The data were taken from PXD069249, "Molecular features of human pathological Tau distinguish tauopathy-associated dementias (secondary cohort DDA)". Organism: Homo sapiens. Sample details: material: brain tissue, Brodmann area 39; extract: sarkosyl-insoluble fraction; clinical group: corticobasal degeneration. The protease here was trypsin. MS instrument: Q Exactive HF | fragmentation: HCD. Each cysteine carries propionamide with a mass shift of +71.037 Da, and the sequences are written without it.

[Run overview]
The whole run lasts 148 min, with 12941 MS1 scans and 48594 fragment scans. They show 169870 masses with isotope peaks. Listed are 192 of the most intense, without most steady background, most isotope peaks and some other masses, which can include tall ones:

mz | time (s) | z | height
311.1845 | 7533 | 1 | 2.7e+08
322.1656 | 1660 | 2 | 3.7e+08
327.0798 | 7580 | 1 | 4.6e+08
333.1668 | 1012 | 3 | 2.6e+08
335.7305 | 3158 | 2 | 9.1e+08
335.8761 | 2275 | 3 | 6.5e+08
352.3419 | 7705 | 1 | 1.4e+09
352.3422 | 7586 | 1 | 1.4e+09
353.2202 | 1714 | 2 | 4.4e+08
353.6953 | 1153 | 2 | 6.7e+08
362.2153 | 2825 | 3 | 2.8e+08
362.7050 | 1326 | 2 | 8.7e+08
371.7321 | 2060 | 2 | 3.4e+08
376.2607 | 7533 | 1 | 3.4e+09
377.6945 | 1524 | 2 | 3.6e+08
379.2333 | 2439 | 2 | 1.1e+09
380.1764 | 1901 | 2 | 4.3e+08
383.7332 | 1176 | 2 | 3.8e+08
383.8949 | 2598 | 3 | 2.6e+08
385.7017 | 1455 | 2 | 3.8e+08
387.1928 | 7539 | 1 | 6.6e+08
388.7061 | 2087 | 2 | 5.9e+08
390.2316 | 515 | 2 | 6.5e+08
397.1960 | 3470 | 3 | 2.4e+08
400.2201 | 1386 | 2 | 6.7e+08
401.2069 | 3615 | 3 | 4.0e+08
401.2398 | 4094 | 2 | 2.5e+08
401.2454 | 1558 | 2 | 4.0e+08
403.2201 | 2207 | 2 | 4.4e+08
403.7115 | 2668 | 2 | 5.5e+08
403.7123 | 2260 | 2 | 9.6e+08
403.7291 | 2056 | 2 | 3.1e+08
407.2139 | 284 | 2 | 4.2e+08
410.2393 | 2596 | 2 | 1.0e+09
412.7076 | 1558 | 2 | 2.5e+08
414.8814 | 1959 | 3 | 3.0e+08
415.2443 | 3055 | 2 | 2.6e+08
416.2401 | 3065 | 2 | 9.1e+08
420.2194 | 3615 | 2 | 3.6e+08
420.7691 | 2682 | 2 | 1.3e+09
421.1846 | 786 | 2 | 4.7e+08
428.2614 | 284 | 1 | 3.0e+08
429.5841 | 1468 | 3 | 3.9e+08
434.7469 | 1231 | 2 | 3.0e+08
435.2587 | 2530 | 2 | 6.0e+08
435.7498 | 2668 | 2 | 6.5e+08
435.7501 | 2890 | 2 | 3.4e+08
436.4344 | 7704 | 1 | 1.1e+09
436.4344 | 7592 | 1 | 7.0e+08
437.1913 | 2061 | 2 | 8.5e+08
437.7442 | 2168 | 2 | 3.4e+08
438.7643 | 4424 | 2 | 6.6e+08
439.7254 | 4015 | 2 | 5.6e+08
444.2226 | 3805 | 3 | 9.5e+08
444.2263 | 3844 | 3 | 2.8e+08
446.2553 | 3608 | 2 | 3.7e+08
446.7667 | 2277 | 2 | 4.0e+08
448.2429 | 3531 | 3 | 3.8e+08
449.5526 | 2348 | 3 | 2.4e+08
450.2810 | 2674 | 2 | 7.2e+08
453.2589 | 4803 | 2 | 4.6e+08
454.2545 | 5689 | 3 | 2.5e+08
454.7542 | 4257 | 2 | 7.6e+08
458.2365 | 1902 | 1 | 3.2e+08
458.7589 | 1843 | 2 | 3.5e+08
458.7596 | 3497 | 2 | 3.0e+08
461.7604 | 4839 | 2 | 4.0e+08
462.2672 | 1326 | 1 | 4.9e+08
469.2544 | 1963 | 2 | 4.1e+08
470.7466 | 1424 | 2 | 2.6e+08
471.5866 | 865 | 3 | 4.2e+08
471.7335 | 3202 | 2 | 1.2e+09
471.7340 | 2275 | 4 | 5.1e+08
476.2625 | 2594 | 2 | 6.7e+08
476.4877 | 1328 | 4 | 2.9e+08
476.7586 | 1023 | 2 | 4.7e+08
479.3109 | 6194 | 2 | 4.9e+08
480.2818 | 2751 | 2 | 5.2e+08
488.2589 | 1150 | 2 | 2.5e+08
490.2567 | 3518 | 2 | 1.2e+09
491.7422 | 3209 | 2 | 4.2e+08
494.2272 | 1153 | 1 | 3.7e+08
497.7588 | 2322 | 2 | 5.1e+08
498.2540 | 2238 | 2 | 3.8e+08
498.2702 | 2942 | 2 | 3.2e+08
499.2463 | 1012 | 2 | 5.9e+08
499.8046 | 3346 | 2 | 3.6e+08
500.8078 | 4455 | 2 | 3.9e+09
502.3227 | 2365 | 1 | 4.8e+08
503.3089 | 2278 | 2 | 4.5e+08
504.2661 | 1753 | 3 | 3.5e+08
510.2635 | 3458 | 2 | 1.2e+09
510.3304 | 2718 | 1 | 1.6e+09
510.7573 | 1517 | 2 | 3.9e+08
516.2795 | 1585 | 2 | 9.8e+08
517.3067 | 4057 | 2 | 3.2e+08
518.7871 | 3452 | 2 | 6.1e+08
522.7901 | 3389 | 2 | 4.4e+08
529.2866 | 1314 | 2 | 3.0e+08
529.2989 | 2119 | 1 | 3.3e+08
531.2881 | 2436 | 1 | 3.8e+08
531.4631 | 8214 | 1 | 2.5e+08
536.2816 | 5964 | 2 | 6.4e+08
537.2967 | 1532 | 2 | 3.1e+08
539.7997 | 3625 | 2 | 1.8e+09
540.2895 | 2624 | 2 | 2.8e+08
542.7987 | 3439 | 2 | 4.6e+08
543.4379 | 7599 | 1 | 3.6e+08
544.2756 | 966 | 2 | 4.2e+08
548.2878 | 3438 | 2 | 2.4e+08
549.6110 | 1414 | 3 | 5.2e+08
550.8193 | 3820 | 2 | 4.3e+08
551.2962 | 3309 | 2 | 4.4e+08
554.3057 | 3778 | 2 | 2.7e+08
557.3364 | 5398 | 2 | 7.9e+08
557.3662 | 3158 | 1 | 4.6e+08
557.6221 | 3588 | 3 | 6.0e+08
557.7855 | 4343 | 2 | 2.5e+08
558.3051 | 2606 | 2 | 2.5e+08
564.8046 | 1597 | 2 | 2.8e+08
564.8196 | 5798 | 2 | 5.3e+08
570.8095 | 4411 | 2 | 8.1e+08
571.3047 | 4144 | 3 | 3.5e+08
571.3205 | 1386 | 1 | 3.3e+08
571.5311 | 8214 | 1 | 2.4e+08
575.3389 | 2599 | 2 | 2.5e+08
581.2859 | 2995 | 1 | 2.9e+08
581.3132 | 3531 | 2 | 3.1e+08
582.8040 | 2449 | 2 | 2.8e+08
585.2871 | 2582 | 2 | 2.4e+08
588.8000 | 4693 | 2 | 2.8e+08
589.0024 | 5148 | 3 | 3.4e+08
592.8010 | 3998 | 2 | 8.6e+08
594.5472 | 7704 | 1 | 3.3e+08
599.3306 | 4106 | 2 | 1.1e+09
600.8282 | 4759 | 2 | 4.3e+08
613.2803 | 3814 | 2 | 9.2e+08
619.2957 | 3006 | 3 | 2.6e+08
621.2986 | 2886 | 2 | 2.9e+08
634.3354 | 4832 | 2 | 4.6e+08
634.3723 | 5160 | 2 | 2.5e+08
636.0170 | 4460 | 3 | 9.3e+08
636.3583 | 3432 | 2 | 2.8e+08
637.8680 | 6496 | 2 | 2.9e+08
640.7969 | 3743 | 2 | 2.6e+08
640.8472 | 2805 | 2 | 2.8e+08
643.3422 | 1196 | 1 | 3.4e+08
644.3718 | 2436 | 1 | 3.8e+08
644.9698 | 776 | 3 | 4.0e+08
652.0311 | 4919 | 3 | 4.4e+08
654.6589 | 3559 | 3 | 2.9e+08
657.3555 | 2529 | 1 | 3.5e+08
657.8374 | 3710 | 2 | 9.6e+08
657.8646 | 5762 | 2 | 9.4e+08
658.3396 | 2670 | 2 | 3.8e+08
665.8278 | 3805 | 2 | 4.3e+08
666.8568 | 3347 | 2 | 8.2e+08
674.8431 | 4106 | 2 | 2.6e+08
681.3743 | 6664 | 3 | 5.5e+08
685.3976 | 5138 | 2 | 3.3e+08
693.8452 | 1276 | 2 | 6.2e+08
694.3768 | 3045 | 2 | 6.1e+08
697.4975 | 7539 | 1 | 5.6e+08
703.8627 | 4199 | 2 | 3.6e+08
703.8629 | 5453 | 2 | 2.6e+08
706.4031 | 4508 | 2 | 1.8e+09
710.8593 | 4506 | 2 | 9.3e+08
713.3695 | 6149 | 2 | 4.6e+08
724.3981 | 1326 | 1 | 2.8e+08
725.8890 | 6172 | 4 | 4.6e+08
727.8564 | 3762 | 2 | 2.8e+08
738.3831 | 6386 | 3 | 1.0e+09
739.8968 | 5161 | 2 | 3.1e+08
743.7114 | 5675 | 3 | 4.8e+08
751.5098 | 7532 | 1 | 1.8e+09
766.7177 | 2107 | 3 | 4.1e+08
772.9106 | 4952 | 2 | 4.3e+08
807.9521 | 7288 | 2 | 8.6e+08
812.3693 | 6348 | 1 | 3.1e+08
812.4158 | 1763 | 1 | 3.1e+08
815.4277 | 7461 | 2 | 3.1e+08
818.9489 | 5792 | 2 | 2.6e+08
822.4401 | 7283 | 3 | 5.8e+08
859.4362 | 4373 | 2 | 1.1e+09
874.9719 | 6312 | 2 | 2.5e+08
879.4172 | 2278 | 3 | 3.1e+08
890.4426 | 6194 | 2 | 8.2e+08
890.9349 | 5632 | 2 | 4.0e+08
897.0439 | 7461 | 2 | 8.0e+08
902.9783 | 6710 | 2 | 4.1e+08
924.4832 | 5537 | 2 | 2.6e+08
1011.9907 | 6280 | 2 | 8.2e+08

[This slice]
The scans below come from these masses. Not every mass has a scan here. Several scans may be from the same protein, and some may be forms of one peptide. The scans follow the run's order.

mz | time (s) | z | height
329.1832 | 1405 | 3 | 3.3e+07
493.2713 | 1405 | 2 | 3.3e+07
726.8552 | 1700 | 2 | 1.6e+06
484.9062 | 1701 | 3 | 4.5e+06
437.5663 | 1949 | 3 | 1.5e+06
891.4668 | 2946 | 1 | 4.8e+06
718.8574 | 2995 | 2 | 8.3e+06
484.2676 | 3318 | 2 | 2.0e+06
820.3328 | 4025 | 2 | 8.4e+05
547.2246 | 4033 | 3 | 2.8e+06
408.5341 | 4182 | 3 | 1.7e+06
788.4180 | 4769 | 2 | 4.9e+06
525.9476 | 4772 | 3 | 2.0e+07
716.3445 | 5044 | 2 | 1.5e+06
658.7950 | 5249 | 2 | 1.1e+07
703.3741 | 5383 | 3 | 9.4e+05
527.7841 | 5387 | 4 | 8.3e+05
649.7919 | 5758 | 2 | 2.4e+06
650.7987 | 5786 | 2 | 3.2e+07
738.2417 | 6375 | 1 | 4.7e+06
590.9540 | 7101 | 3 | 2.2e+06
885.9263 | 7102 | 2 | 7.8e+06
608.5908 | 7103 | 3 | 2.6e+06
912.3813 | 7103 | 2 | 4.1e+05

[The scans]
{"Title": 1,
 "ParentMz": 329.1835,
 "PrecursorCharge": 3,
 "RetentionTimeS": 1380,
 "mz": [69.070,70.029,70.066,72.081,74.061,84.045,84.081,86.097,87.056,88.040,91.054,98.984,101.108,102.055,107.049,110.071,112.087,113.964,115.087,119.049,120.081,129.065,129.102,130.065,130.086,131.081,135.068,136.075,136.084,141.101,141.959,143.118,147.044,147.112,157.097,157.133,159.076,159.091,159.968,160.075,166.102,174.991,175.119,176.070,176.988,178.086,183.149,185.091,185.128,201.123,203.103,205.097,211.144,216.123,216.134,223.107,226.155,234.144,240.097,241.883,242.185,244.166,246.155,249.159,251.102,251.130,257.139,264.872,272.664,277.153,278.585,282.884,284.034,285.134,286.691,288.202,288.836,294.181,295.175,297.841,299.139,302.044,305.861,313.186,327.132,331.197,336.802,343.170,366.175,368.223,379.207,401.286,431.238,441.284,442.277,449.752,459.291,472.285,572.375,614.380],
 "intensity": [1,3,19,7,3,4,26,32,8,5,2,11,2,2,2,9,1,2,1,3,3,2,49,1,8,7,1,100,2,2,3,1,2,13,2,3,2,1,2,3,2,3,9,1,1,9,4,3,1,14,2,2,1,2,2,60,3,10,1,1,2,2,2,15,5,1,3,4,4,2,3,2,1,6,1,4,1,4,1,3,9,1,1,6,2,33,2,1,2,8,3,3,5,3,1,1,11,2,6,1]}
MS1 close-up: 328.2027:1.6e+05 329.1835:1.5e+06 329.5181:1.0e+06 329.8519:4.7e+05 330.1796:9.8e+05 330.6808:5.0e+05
Interpretation: SYYLKPSK
Match probability: 99%
Not ruled out: none close
Peak identities:
70.066 imm(P)
74.061 y1++
84.081 imm(K-NH3)
86.097 imm(L/I)
101.108 imm(K)
129.102 y1-H2O
130.086 y1-NH3
136.075 imm(Y)
147.112 y1
157.097 y3-H2O++
166.102 y3++
185.091 internal PS
216.134 y2-H2O
223.107 a2
226.155 internal KP
234.144 y2
242.185 internal LK
249.159 internal YL-CO
251.102 b2
277.153 internal YL
286.691 y5++
299.139 internal YY-CO
313.186 y3-H2O
327.132 internal YY
331.197 y3
368.223 y6++
441.284 y4-H2O
449.752 y7++
459.291 y4
572.375 y5

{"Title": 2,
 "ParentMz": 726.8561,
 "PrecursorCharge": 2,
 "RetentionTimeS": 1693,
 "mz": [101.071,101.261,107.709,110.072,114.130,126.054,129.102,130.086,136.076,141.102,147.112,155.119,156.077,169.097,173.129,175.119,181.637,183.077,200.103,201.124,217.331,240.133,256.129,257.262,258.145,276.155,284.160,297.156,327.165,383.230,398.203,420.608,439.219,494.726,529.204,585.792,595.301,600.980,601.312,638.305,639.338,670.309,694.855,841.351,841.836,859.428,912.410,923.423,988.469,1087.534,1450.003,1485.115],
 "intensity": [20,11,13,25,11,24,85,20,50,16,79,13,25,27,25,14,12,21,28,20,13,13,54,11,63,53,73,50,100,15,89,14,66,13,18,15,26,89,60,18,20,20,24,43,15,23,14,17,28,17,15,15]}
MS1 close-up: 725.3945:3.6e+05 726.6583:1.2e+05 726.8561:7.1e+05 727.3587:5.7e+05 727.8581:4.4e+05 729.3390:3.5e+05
Interpretation: LSTVEHM[Oxidation]TVYEK
Match probability: 99%
Not ruled out: none close
Peak identities:
110.072 imm(H)
129.102 y1-H2O
130.086 y1-NH3
136.076 imm(Y)
147.112 y1
173.129 a2
201.124 b2
258.145 y2-H2O
276.155 y2
284.160 b3-H2O
383.230 b4-H2O
439.219 y3
639.338 y5
670.309 y11++
694.855 precursor-CH4SO++
859.428 y7-CH4SO
923.423 y7
988.469 y8-CH4SO

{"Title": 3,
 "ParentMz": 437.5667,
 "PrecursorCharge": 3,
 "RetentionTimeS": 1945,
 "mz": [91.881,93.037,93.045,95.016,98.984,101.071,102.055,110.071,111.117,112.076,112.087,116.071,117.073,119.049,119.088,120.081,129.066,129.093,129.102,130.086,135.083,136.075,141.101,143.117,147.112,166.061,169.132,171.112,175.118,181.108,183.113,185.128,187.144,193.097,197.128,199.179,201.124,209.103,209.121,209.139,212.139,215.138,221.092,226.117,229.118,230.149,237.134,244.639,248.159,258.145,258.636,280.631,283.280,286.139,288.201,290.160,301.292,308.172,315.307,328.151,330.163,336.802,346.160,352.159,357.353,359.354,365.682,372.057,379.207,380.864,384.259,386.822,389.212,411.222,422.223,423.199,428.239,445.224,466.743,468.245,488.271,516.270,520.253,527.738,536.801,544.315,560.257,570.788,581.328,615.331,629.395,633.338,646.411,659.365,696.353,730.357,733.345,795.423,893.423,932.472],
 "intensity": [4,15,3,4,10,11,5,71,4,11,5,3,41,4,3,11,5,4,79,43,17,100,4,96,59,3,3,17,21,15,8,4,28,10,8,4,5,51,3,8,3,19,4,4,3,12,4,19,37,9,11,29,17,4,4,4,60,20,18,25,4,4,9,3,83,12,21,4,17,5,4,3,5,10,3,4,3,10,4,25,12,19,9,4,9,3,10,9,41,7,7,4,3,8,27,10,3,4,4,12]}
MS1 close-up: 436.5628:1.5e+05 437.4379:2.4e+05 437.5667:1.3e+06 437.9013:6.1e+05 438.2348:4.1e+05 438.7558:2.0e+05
Interpretation: AVHAHVN[Deamidated]LGYTK
Match probability: 99%
Not ruled out: none close
Peak identities:
110.071 imm(H)
116.071 y2-NH3++
129.102 y1-H2O
130.086 y1-NH3
136.075 imm(Y)
143.117 a2
147.112 y1
171.112 b2
181.108 internal HA-CO
193.097 internal GY-CO
201.124 internal N[Deamidated]L-CO
209.103 internal HA
209.139 internal VH-CO
221.092 internal GY
229.118 internal N[Deamidated]L
230.149 y2-H2O
237.134 internal VH
248.159 y2
258.636 b5++
286.139 internal N[Deamidated]LG
290.160 b3-H2O
308.172 b3
346.160 internal HAH
352.159 internal HVN[Deamidated]
365.682 b7++
379.207 b4
380.864 y10+++
389.212 y7-H2O++
411.222 y3
422.223 b8++
423.199 internal AHVN[Deamidated]
466.743 y8++
468.245 y4
488.271 a5
516.270 b5
570.788 y10++
581.328 y5
615.331 b6
696.353 y6
730.357 b7
795.423 y7
932.472 y8

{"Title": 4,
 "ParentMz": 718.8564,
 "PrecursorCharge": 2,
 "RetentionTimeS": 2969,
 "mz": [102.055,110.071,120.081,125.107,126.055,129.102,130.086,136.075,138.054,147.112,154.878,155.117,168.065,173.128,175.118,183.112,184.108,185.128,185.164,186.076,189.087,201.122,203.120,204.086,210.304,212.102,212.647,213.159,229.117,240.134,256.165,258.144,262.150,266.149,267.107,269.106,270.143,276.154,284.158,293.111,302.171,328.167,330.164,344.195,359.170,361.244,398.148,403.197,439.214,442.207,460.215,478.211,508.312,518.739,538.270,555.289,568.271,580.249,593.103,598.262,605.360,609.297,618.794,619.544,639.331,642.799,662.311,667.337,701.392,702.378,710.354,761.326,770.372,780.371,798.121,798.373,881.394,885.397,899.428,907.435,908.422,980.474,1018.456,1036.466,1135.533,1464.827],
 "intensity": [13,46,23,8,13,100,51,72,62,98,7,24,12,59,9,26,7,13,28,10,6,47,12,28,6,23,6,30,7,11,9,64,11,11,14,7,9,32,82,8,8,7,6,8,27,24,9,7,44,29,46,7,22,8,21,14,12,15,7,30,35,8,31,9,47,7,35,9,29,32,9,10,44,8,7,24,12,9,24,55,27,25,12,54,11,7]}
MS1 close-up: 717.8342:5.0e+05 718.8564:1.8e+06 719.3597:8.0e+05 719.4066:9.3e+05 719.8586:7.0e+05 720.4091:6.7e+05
Compared with scan 2, the neutral mass is about 16.00 Da lighter. Recurring here: scan 2's b2, y1, y2, y3 and y5. Moved by the same mass, divided by the ion's charge: scan 2's y7 to 907.435, y11++ to 662.311.
Interpretation: LSTVEHMTVYEK
Match probability: 99%
Not ruled out: none close
Peak identities:
102.055 imm(E)
110.071 imm(H)
129.102 y1-H2O
130.086 y1-NH3
136.075 imm(Y)
147.112 y1
173.128 a2
183.112 b2-H2O
189.087 internal ST
201.122 b2
229.117 internal VE
258.144 y2-H2O
267.107 internal EH
269.106 internal HM
276.154 y2
284.158 b3-H2O
293.111 internal YE
302.171 b3
330.164 internal TVE
398.148 internal EHM
439.214 y3
518.739 y8++
568.271 y9++
618.794 y10++
639.331 y5
662.311 y11++
667.337 b6
710.354 precursor-NH3++
770.372 y6
780.371 b7-H2O
798.373 b7
899.428 b8
907.435 y7
980.474 b9-H2O
1018.456 y8-H2O
1036.466 y8
1135.533 y9

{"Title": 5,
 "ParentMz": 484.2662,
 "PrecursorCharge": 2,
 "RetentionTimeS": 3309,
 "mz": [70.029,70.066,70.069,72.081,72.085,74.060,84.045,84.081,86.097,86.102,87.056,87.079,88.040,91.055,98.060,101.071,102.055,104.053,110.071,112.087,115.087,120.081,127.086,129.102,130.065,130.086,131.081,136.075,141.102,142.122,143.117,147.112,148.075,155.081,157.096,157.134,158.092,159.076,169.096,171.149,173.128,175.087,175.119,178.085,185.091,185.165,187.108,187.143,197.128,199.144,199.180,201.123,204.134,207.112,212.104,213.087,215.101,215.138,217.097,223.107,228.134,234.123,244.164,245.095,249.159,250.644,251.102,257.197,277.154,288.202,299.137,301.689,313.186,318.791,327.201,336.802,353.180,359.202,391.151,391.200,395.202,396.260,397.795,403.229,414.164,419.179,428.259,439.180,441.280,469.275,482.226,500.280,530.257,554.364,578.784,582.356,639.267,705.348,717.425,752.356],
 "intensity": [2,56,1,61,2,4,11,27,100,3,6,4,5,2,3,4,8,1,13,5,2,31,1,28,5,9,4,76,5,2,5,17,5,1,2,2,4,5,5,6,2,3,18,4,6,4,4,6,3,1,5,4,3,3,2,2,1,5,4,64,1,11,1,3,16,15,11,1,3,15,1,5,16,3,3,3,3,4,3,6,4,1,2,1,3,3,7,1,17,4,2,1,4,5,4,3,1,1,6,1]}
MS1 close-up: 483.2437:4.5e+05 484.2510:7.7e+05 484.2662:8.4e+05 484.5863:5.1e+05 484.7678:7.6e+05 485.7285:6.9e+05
Against scan 1, this peptide measures about 18.01 Da lighter. Recurring here: scan 1's b2 and y1. Moved by the same mass: scan 1's y3 to 313.186, y4 to 441.280, y5 to 554.364.
Interpretation: SYYLKPS[Dehydrated]K
Match probability: 50%
Not ruled out: none close
Peak identities:
70.066 imm(P)
84.081 imm(K-NH3)
86.097 imm(L/I)
129.102 y1-H2O
130.086 y1-NH3
136.075 imm(Y)
147.112 y1
223.107 a2
249.159 internal YL-CO
251.102 b2
277.154 internal YL
313.186 y3
414.164 b3
441.280 y4
554.364 y5
717.425 y6

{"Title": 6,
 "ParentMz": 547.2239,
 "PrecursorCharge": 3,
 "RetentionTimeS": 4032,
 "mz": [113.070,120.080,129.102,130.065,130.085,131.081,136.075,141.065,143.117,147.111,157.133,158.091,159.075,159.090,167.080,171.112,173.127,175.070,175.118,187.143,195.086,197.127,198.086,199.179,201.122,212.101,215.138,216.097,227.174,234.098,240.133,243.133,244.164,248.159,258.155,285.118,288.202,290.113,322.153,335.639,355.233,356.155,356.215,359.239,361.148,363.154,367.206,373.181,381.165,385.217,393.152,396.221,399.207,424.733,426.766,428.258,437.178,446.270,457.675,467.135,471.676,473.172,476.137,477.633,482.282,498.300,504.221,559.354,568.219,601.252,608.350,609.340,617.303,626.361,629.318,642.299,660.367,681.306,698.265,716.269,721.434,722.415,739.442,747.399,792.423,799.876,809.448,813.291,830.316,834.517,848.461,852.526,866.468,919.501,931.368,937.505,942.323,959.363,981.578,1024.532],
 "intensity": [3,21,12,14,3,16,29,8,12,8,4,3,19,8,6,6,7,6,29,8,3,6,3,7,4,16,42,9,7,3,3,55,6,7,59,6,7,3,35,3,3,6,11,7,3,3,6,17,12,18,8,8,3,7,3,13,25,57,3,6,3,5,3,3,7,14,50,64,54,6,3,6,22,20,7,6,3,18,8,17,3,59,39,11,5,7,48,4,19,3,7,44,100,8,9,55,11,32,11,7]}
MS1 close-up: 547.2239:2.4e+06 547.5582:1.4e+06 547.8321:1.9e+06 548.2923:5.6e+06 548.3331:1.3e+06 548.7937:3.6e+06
Interpretation: GWHGYDNELMDM[Oxidation]R
Match probability: 99%
Not ruled out: none close
Peak identities:
136.075 imm(Y)
158.091 y1-NH3
159.090 imm(W)
175.118 y1
258.155 y2-CH4SO
322.153 y2
363.154 b3-H2O
373.181 y3-CH4SO
381.165 b3
437.178 y3
471.676 b8-NH3++
504.221 y4-CH4SO
568.219 y4
601.252 b5
617.303 y5-CH4SO
681.306 y5
698.265 b6-H2O
716.269 b6
813.291 b7-NH3
830.316 b7
931.368 a8
942.323 b8-NH3
959.363 b8

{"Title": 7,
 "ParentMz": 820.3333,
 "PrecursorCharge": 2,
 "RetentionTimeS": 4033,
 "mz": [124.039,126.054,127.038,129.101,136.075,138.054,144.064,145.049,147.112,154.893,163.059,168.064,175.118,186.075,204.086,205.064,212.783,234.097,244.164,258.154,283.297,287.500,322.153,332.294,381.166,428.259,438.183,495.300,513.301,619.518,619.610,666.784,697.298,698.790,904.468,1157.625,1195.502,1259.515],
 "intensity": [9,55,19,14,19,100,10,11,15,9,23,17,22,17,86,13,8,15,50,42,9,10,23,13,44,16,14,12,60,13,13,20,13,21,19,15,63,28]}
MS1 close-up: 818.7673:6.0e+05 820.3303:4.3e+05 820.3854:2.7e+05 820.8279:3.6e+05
The same neutral mass as scan 6, at another charge and at about the same time. Recurring here: that scan's b3, y1 and y2.
Interpretation: GWHGYDNELMDM[Oxidation]R
Match probability: 85%
Not ruled out: none close
Peak identities:
136.075 imm(Y)
175.118 y1
258.154 y2-CH4SO
322.153 y2
381.166 b3
438.183 b4
666.784 y11-CH4SO++
698.790 y11++
1195.502 y10-CH4SO
1259.515 y10

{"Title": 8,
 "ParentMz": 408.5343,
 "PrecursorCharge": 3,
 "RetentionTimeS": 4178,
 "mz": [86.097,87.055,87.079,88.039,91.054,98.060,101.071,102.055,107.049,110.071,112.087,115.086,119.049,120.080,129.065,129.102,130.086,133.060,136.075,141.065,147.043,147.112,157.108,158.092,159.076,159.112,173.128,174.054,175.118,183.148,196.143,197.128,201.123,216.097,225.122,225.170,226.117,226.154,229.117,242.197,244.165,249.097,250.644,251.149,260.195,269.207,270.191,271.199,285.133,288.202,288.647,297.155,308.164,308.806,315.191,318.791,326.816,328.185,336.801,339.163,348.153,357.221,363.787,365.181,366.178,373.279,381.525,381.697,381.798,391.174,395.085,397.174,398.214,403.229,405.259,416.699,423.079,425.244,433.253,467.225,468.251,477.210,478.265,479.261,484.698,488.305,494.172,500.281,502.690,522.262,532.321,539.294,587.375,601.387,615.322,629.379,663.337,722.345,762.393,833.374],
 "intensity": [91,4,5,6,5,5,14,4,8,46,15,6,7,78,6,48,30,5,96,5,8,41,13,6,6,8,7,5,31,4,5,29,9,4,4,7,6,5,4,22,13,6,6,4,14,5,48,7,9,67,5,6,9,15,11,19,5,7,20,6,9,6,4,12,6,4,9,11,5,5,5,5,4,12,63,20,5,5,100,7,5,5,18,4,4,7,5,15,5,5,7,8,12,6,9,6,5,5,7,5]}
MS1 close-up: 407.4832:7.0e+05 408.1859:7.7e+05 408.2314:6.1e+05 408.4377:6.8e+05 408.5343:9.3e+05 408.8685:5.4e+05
Interpretation: M[Oxidation]NTVFHIW[Dioxidation]K
Match probability: 60%
Not ruled out: none close
Peak identities:
86.097 imm(L/I)
87.055 imm(N)
110.071 imm(H)
120.080 imm(F)
129.102 y1-H2O
130.086 y1-NH3
147.112 y1
308.164 y4++
348.153 y2-NH3
365.181 y2
381.697 y5++
478.265 y3
615.322 y4
762.393 y5

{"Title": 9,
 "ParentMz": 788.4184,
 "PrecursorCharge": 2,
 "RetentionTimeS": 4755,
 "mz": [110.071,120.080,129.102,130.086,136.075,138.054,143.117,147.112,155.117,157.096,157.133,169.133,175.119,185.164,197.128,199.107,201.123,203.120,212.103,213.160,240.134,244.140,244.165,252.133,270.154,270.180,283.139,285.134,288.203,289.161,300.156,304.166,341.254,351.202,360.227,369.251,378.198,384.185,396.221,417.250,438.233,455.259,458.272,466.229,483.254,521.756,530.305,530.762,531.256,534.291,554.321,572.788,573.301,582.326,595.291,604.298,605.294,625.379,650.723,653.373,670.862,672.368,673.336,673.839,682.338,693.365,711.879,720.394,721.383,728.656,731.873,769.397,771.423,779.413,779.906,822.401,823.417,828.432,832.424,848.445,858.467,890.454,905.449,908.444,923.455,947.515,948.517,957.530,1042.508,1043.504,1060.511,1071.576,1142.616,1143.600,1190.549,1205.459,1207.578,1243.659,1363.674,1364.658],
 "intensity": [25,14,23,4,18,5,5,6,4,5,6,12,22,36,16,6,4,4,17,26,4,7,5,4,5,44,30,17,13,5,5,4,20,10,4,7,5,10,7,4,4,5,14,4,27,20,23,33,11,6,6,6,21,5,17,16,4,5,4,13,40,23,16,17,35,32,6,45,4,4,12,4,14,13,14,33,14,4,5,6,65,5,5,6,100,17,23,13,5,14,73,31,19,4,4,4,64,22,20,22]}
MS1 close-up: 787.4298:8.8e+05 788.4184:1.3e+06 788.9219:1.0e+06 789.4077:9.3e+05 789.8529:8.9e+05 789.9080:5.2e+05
Interpretation: LVGVFHTEYGALNR
Match probability: 99%
Not ruled out: none close
Peak identities:
110.071 imm(H)
120.080 imm(F)
129.102 internal VG-CO
136.075 imm(Y)
157.096 internal VG
175.119 y1
185.164 a2
213.160 b2
270.180 b3
285.134 internal FH
289.161 y2
304.166 internal GVF
341.254 a4
369.251 b4
521.756 y9-H2O++
530.305 y5
530.762 y9++
595.291 y10-H2O++
604.298 y10++
625.379 a6
653.373 b6
673.336 y12-H2O++
673.839 y12-H2O++ isotope
682.338 y12++
693.365 y6
731.873 y13++
779.413 precursor-H2O++
779.906 precursor-NH3++
822.401 y7
905.449 y8-H2O
923.455 y8
1042.508 y9-H2O
1060.511 y9
1190.549 y10-NH3
1207.578 y10
1363.674 y12

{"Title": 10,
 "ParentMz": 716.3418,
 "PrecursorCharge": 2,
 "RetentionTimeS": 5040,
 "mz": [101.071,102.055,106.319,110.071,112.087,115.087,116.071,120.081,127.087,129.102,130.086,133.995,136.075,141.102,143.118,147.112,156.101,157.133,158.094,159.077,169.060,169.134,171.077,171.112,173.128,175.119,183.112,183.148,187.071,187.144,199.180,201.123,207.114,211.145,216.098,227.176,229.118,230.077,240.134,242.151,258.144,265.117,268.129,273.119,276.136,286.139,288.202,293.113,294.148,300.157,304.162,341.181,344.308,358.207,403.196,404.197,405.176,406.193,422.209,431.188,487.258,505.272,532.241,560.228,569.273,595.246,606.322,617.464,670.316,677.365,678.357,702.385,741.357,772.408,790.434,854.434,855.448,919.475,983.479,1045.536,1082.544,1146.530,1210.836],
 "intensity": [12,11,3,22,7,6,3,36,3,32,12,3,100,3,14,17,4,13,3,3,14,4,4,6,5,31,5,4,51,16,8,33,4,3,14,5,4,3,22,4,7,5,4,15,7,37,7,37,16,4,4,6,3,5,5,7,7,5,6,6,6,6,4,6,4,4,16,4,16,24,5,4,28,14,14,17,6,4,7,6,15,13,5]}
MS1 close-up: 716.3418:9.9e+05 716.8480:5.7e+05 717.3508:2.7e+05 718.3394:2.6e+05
Interpretation: EGVYELATFQM[Oxidation]K
Match probability: 99%
Not ruled out: none close
Peak identities:
101.071 imm(Q)
102.055 a1
120.081 imm(F)
129.102 y1-H2O
130.086 y1-NH3
136.075 imm(Y)
147.112 y1
159.077 a2
169.060 b2-H2O
187.071 b2
258.144 a3
265.117 internal YE-CO
268.129 b3-H2O
276.136 y2-H2O
286.139 b3
293.113 internal YE
294.148 y2
358.207 y3-CH4SO
404.197 y3-H2O
405.176 y3-NH3
406.193 internal YEL
422.209 y3
431.188 b4-H2O
505.272 y4-CH4SO
560.228 b5-H2O
569.273 y4
606.322 y5-CH4SO
670.316 y5
741.357 y6
854.434 y7
983.479 y8
1082.544 y9-CH4SO
1146.530 y9

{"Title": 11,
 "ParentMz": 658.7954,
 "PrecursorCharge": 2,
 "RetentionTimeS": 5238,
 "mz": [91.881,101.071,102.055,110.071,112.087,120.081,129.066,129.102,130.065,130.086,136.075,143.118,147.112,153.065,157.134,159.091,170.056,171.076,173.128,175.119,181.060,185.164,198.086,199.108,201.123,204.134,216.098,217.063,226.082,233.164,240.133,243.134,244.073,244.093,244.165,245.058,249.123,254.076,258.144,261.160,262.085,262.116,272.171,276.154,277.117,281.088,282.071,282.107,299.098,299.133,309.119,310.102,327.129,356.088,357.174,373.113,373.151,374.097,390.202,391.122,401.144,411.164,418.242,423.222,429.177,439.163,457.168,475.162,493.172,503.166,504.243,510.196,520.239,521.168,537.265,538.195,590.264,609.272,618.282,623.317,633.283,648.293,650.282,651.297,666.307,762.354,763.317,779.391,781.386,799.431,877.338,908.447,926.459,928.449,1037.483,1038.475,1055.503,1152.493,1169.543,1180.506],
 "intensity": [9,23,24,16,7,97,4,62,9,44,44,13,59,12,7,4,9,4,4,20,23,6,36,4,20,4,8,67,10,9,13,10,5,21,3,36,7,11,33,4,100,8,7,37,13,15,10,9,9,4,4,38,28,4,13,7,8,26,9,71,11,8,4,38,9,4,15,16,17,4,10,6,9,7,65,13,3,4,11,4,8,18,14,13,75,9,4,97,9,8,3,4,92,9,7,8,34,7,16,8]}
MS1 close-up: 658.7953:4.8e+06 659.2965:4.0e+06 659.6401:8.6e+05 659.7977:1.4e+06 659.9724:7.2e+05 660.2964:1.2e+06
Interpretation: M[Oxidation]NEFLENFEK
Match probability: 99%
Not ruled out: none close
Peak identities:
102.055 imm(E)
120.081 imm(F)
129.102 y1-H2O
130.086 y1-NH3
147.112 y1
198.086 b2-CH4SO
216.098 internal NE-CO
226.082 internal NE-H2O
233.164 internal FL-CO
243.134 internal LE
244.073 b2-H2O
244.093 internal NE
245.058 b2-NH3
249.123 internal EF-CO
258.144 y2-H2O
261.160 internal FL
262.085 b2
262.116 internal NF
276.154 y2
277.117 internal EF
327.129 b3-CH4SO
357.174 internal LEN
373.113 b3-H2O
374.097 b3-NH3
390.202 y6++
423.222 y3
504.243 internal NEFL
510.196 a4
520.239 y4-NH3
521.168 b4-NH3
537.265 y4
538.195 b4
648.293 y5-H2O
650.282 precursor-NH3++
666.307 y5
779.391 y6
877.338 b7-NH3
908.447 y7-H2O
926.459 y7
1037.483 y8-H2O
1038.475 y8-NH3
1055.503 y8
1169.543 y9

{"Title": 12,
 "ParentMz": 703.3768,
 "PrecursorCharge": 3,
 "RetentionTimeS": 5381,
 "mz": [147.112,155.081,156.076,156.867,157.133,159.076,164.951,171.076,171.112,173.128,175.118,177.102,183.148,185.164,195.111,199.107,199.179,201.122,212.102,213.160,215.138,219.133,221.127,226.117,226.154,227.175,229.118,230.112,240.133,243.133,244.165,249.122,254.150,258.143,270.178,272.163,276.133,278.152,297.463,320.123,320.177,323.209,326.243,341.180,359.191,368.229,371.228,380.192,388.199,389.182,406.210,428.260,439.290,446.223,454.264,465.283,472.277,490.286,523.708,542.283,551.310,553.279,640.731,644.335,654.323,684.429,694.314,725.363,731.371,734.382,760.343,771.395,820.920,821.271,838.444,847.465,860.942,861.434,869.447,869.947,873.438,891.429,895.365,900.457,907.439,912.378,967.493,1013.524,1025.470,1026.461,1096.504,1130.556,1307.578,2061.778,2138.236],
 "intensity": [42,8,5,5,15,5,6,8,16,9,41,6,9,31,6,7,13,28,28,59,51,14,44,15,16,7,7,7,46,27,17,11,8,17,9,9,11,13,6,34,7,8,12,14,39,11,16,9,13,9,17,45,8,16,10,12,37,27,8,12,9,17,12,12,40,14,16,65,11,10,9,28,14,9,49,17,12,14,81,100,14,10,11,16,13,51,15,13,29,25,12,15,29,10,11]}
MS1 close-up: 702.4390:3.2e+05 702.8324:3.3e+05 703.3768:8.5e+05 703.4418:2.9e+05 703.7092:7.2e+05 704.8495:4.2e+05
Interpretation: LEKPPKEGVYELATFQMK
Match probability: 99%
Not ruled out: none close
Peak identities:
147.112 y1
215.138 a2
243.133 b2
278.152 y2
323.209 internal KPP
371.228 b3
388.199 y3-H2O
389.182 y3-NH3
406.210 y3
553.279 y4
654.323 y5
725.363 y6
820.920 y14++
838.444 y7
860.942 y15-NH3++
869.447 y15++
869.947 y15++ isotope
967.493 y8
1130.556 y9

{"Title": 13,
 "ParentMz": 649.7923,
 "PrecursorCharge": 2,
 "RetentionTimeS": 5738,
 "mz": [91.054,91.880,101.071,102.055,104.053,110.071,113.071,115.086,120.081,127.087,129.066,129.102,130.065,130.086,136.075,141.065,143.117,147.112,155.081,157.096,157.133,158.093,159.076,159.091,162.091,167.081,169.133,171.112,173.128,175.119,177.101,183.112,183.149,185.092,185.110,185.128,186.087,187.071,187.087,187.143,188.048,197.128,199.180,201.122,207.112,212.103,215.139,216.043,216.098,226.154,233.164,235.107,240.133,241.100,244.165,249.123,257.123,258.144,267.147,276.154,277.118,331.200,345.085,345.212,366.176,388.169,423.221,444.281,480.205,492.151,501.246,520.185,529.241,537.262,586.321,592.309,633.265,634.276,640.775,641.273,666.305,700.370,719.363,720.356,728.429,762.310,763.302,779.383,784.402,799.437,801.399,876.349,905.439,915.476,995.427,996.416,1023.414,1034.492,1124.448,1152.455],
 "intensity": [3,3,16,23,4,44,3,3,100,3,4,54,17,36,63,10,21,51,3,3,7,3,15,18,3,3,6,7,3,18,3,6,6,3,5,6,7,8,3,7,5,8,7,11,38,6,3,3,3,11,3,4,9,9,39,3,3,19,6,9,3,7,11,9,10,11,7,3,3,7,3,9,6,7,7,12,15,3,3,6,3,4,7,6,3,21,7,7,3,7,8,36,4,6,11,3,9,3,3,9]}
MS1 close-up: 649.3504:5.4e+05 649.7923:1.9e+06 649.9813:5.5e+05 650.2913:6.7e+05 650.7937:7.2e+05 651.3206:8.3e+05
Against scan 11, the neutral mass is about 18.01 Da lighter. Recurring here: scan 11's y1, y2, y3, y4, y5 and y6. Shifted by that mass: scan 11's b4 to 520.185.
Interpretation: M[Oxidation]NE[Dehydrated]FLENFEK
Match probability: 85%
Not ruled out: none close
Peak identities:
102.055 imm(E)
104.053 imm(M)
120.081 imm(F)
129.102 y1-H2O
130.086 y1-NH3
147.112 y1
258.144 y2-H2O
276.154 y2
423.221 y3
520.185 b4
537.262 y4
633.265 b5
640.775 precursor-H2O++
641.273 precursor-NH3++
666.305 y5
762.310 b6
779.383 y6
876.349 b7
995.427 a8
1023.414 b8
1152.455 b9

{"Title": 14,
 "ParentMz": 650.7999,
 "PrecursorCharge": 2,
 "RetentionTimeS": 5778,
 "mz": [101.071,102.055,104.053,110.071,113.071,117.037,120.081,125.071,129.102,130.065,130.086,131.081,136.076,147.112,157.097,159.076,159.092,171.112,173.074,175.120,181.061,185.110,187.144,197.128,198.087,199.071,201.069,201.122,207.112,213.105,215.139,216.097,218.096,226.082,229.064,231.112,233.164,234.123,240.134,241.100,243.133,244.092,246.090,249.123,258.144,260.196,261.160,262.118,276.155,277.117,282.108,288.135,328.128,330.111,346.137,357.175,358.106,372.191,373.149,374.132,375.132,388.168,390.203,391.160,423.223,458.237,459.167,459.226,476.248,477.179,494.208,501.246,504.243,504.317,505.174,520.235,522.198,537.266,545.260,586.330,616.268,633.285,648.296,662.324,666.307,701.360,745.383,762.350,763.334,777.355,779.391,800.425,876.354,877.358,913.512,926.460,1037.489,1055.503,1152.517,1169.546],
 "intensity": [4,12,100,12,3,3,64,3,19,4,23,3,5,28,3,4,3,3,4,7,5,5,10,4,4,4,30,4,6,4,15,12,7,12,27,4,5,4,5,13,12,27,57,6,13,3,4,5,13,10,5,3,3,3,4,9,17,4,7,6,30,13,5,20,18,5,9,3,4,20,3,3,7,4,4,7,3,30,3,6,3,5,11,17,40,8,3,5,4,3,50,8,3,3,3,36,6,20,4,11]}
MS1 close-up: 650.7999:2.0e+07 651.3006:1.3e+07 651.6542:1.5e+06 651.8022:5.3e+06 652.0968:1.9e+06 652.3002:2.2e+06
Against scan 11, the neutral mass is about 15.99 Da lighter. The peaks in common include that scan's y3, y4, y5, y6, y6++, y7, y8 and y9. Moved by the same mass: that scan's b2 to 246.090, b4 to 522.198.
Interpretation: MNEFLENFEK
Match probability: 99%
Not ruled out: none close
Peak identities:
102.055 imm(E)
104.053 imm(M)
120.081 imm(F)
129.102 y1-H2O
130.086 y1-NH3
147.112 y1
215.139 internal LE-CO
216.097 internal NE-CO
218.096 a2
226.082 internal NE-H2O
229.064 b2-NH3
233.164 internal FL-CO
234.123 internal NF-CO
243.133 internal LE
244.092 internal NE
246.090 b2
249.123 internal EF-CO
258.144 y2-H2O
261.160 internal FL
262.118 internal NF
276.155 y2
277.117 internal EF
357.175 internal LEN
358.106 b3-NH3
373.149 internal NEF-H2O
375.132 b3
390.203 y6++
391.160 internal NEF
423.223 y3
494.208 a4
504.243 internal NEFL
505.174 b4-NH3
520.235 y4-NH3
522.198 b4
537.266 y4
648.296 y5-H2O
666.307 y5
779.391 y6
926.460 y7
1037.489 y8-H2O
1055.503 y8
1152.517 y9-NH3
1169.546 y9

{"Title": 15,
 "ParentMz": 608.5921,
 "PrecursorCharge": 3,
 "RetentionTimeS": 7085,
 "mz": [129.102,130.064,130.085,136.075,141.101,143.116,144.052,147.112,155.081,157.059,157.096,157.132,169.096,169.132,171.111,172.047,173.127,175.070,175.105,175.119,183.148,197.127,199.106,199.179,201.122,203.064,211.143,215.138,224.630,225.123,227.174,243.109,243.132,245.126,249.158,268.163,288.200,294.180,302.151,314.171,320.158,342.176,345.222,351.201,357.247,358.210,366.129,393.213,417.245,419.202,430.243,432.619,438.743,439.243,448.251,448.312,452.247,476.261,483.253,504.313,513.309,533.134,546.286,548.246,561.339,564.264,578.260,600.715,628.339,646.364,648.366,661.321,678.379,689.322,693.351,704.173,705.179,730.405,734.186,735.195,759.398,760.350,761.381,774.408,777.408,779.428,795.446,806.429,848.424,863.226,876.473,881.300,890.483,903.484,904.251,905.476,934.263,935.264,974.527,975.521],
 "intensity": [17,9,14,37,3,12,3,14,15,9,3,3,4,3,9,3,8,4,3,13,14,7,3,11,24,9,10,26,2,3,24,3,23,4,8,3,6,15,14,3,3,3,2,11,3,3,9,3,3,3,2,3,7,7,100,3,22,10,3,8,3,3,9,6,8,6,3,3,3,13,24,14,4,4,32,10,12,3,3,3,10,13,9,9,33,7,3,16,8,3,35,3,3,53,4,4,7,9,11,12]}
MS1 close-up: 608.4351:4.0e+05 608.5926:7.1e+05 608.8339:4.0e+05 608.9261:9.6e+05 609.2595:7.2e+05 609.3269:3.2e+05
Interpretation: SDYISDEALESLPGFK and an iron(III) ion in place of three protons (+52.911 Da), position not fixed by the fragments
Match probability: 90%
Not ruled out: none close
Peak identities:
129.102 y1-H2O
130.085 y1-NH3
136.075 imm(Y)
147.112 y1
175.070 a2
203.064 b2
224.630 y4++
268.163 internal LPG
294.180 y2
302.151 internal PGF
314.171 internal EAL
351.201 y3
366.129 b3
430.243 y4-H2O
448.251 y4
561.339 y5
648.366 y6
734.186 b6
759.398 y7-H2O
777.408 y7
863.226 b7
890.483 y8
934.263 b8

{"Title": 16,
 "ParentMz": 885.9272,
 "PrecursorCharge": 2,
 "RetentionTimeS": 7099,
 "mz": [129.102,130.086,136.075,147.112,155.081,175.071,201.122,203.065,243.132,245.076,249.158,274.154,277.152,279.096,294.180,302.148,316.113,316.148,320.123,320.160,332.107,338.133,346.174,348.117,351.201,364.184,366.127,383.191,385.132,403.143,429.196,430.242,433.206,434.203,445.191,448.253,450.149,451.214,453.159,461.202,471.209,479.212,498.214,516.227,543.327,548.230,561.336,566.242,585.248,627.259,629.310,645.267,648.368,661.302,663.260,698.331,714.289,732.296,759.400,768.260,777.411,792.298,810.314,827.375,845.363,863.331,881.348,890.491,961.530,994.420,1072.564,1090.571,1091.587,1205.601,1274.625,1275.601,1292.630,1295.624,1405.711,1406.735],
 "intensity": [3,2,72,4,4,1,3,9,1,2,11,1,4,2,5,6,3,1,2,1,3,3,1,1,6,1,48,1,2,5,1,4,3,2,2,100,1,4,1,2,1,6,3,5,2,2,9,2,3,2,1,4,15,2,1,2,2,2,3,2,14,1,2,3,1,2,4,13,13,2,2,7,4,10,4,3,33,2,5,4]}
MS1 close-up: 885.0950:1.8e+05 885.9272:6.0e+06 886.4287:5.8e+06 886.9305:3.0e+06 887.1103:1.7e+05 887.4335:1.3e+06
Compared with scan 15, the neutral mass is about 52.91 Da lighter. Recurring here: that scan's y1, y2, y3, y4, y5, y6, y7 and y8. Shifted by that mass: scan 15's b7 to 810.314, b8 to 881.348.
Interpretation: SDYISDEALESLPGFK
Match probability: 99%
Not ruled out: none close
Peak identities:
129.102 y1-H2O
130.086 y1-NH3
136.075 imm(Y)
147.112 y1
155.081 internal PG
175.071 a2
201.122 internal IS
203.065 b2
243.132 internal LE
245.076 internal DE
277.152 y2-NH3
279.096 internal DY
294.180 y2
302.148 internal PGF
316.113 internal DEA
316.148 internal ISD
332.107 internal SDE
338.133 a3
346.174 internal YIS-H2O
348.117 b3-H2O
351.201 y3
364.184 internal YIS
366.127 b3
403.143 internal SDEA
429.196 internal DEAL
430.242 y4-H2O
445.191 internal ISDE
448.253 y4
451.214 a4
461.202 b4-H2O
479.212 b4
548.230 b5-H2O
561.336 y5
566.242 b5
648.368 y6
663.260 b6-H2O
759.400 y7-H2O
777.411 y7
792.298 b7-H2O
810.314 b7
863.331 b8-H2O
881.348 b8
890.491 y8
961.530 y9
1072.564 y10-H2O
1090.571 y10
1205.601 y11
1274.625 y12-H2O
1275.601 y12-NH3
1292.630 y12
1405.711 y13

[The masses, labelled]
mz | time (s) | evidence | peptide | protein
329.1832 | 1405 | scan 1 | SYYLKPSK | NIPSNAP3A
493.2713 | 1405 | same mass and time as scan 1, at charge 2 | SYYLKPSK | NIPSNAP3A
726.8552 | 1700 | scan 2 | LSTVEHM[Oxidation]TVYEK | ENPP6
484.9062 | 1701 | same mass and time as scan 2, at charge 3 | LSTVEHM[Oxidation]TVYEK | ENPP6
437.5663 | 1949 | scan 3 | AVHAHVN[Deamidated]LGYTK | NIPSNAP3A
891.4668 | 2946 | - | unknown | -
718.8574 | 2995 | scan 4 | LSTVEHMTVYEK | ENPP6
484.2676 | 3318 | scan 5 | SYYLKPS[Dehydrated]K (uncertain) | NIPSNAP3A, if the peptide is right
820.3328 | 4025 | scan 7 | GWHGYDNELMDM[Oxidation]R | ENPP6
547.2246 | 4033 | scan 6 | GWHGYDNELMDM[Oxidation]R | ENPP6
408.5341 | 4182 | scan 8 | M[Oxidation]NTVFHIW[Dioxidation]K (uncertain) | NIPSNAP3A, if the peptide is right
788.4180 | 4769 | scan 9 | LVGVFHTEYGALNR | NIPSNAP3A
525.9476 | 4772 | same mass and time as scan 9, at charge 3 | LVGVFHTEYGALNR | NIPSNAP3A
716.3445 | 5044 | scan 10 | EGVYELATFQM[Oxidation]K | NIPSNAP3A
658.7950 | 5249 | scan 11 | M[Oxidation]NEFLENFEK | NIPSNAP3A
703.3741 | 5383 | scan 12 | LEKPPKEGVYELATFQMK | NIPSNAP3A
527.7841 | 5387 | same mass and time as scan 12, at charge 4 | LEKPPKEGVYELATFQMK | NIPSNAP3A
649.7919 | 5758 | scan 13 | M[Oxidation]NE[Dehydrated]FLENFEK | NIPSNAP3A
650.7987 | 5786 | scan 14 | MNEFLENFEK | NIPSNAP3A
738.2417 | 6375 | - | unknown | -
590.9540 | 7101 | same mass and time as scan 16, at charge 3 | SDYISDEALESLPGFK | ENPP6
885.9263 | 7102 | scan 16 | SDYISDEALESLPGFK | ENPP6
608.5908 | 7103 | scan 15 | SDYISDEALESLPGFK + an iron(III) ion in place of three protons (+52.911 Da) (site open) | ENPP6
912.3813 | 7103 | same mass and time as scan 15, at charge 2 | SDYISDEALESLPGFK, carrying an iron(III) ion in place of three protons (+52.911 Da) at an undetermined site | ENPP6

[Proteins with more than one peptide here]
- Scans 1, 3, 9, 10, 11, 12, 13 and 14: 6 peptides of Protein NipSnap homolog 3A (NIPSNAP3A, Q9UFN0). These scans cover residues 41-58, 137-154 and 168-193 of its 247 residues. Scans 5 and 8 may belong here too.
- Scans 2, 4, 6, 7, 15 and 16: 3 peptides of Glycerophosphocholine cholinephosphodiesterase ENPP6 (ENPP6, Q6UWR7). These scans cover residues 36-51, 290-301 and 352-364 of its 440 residues.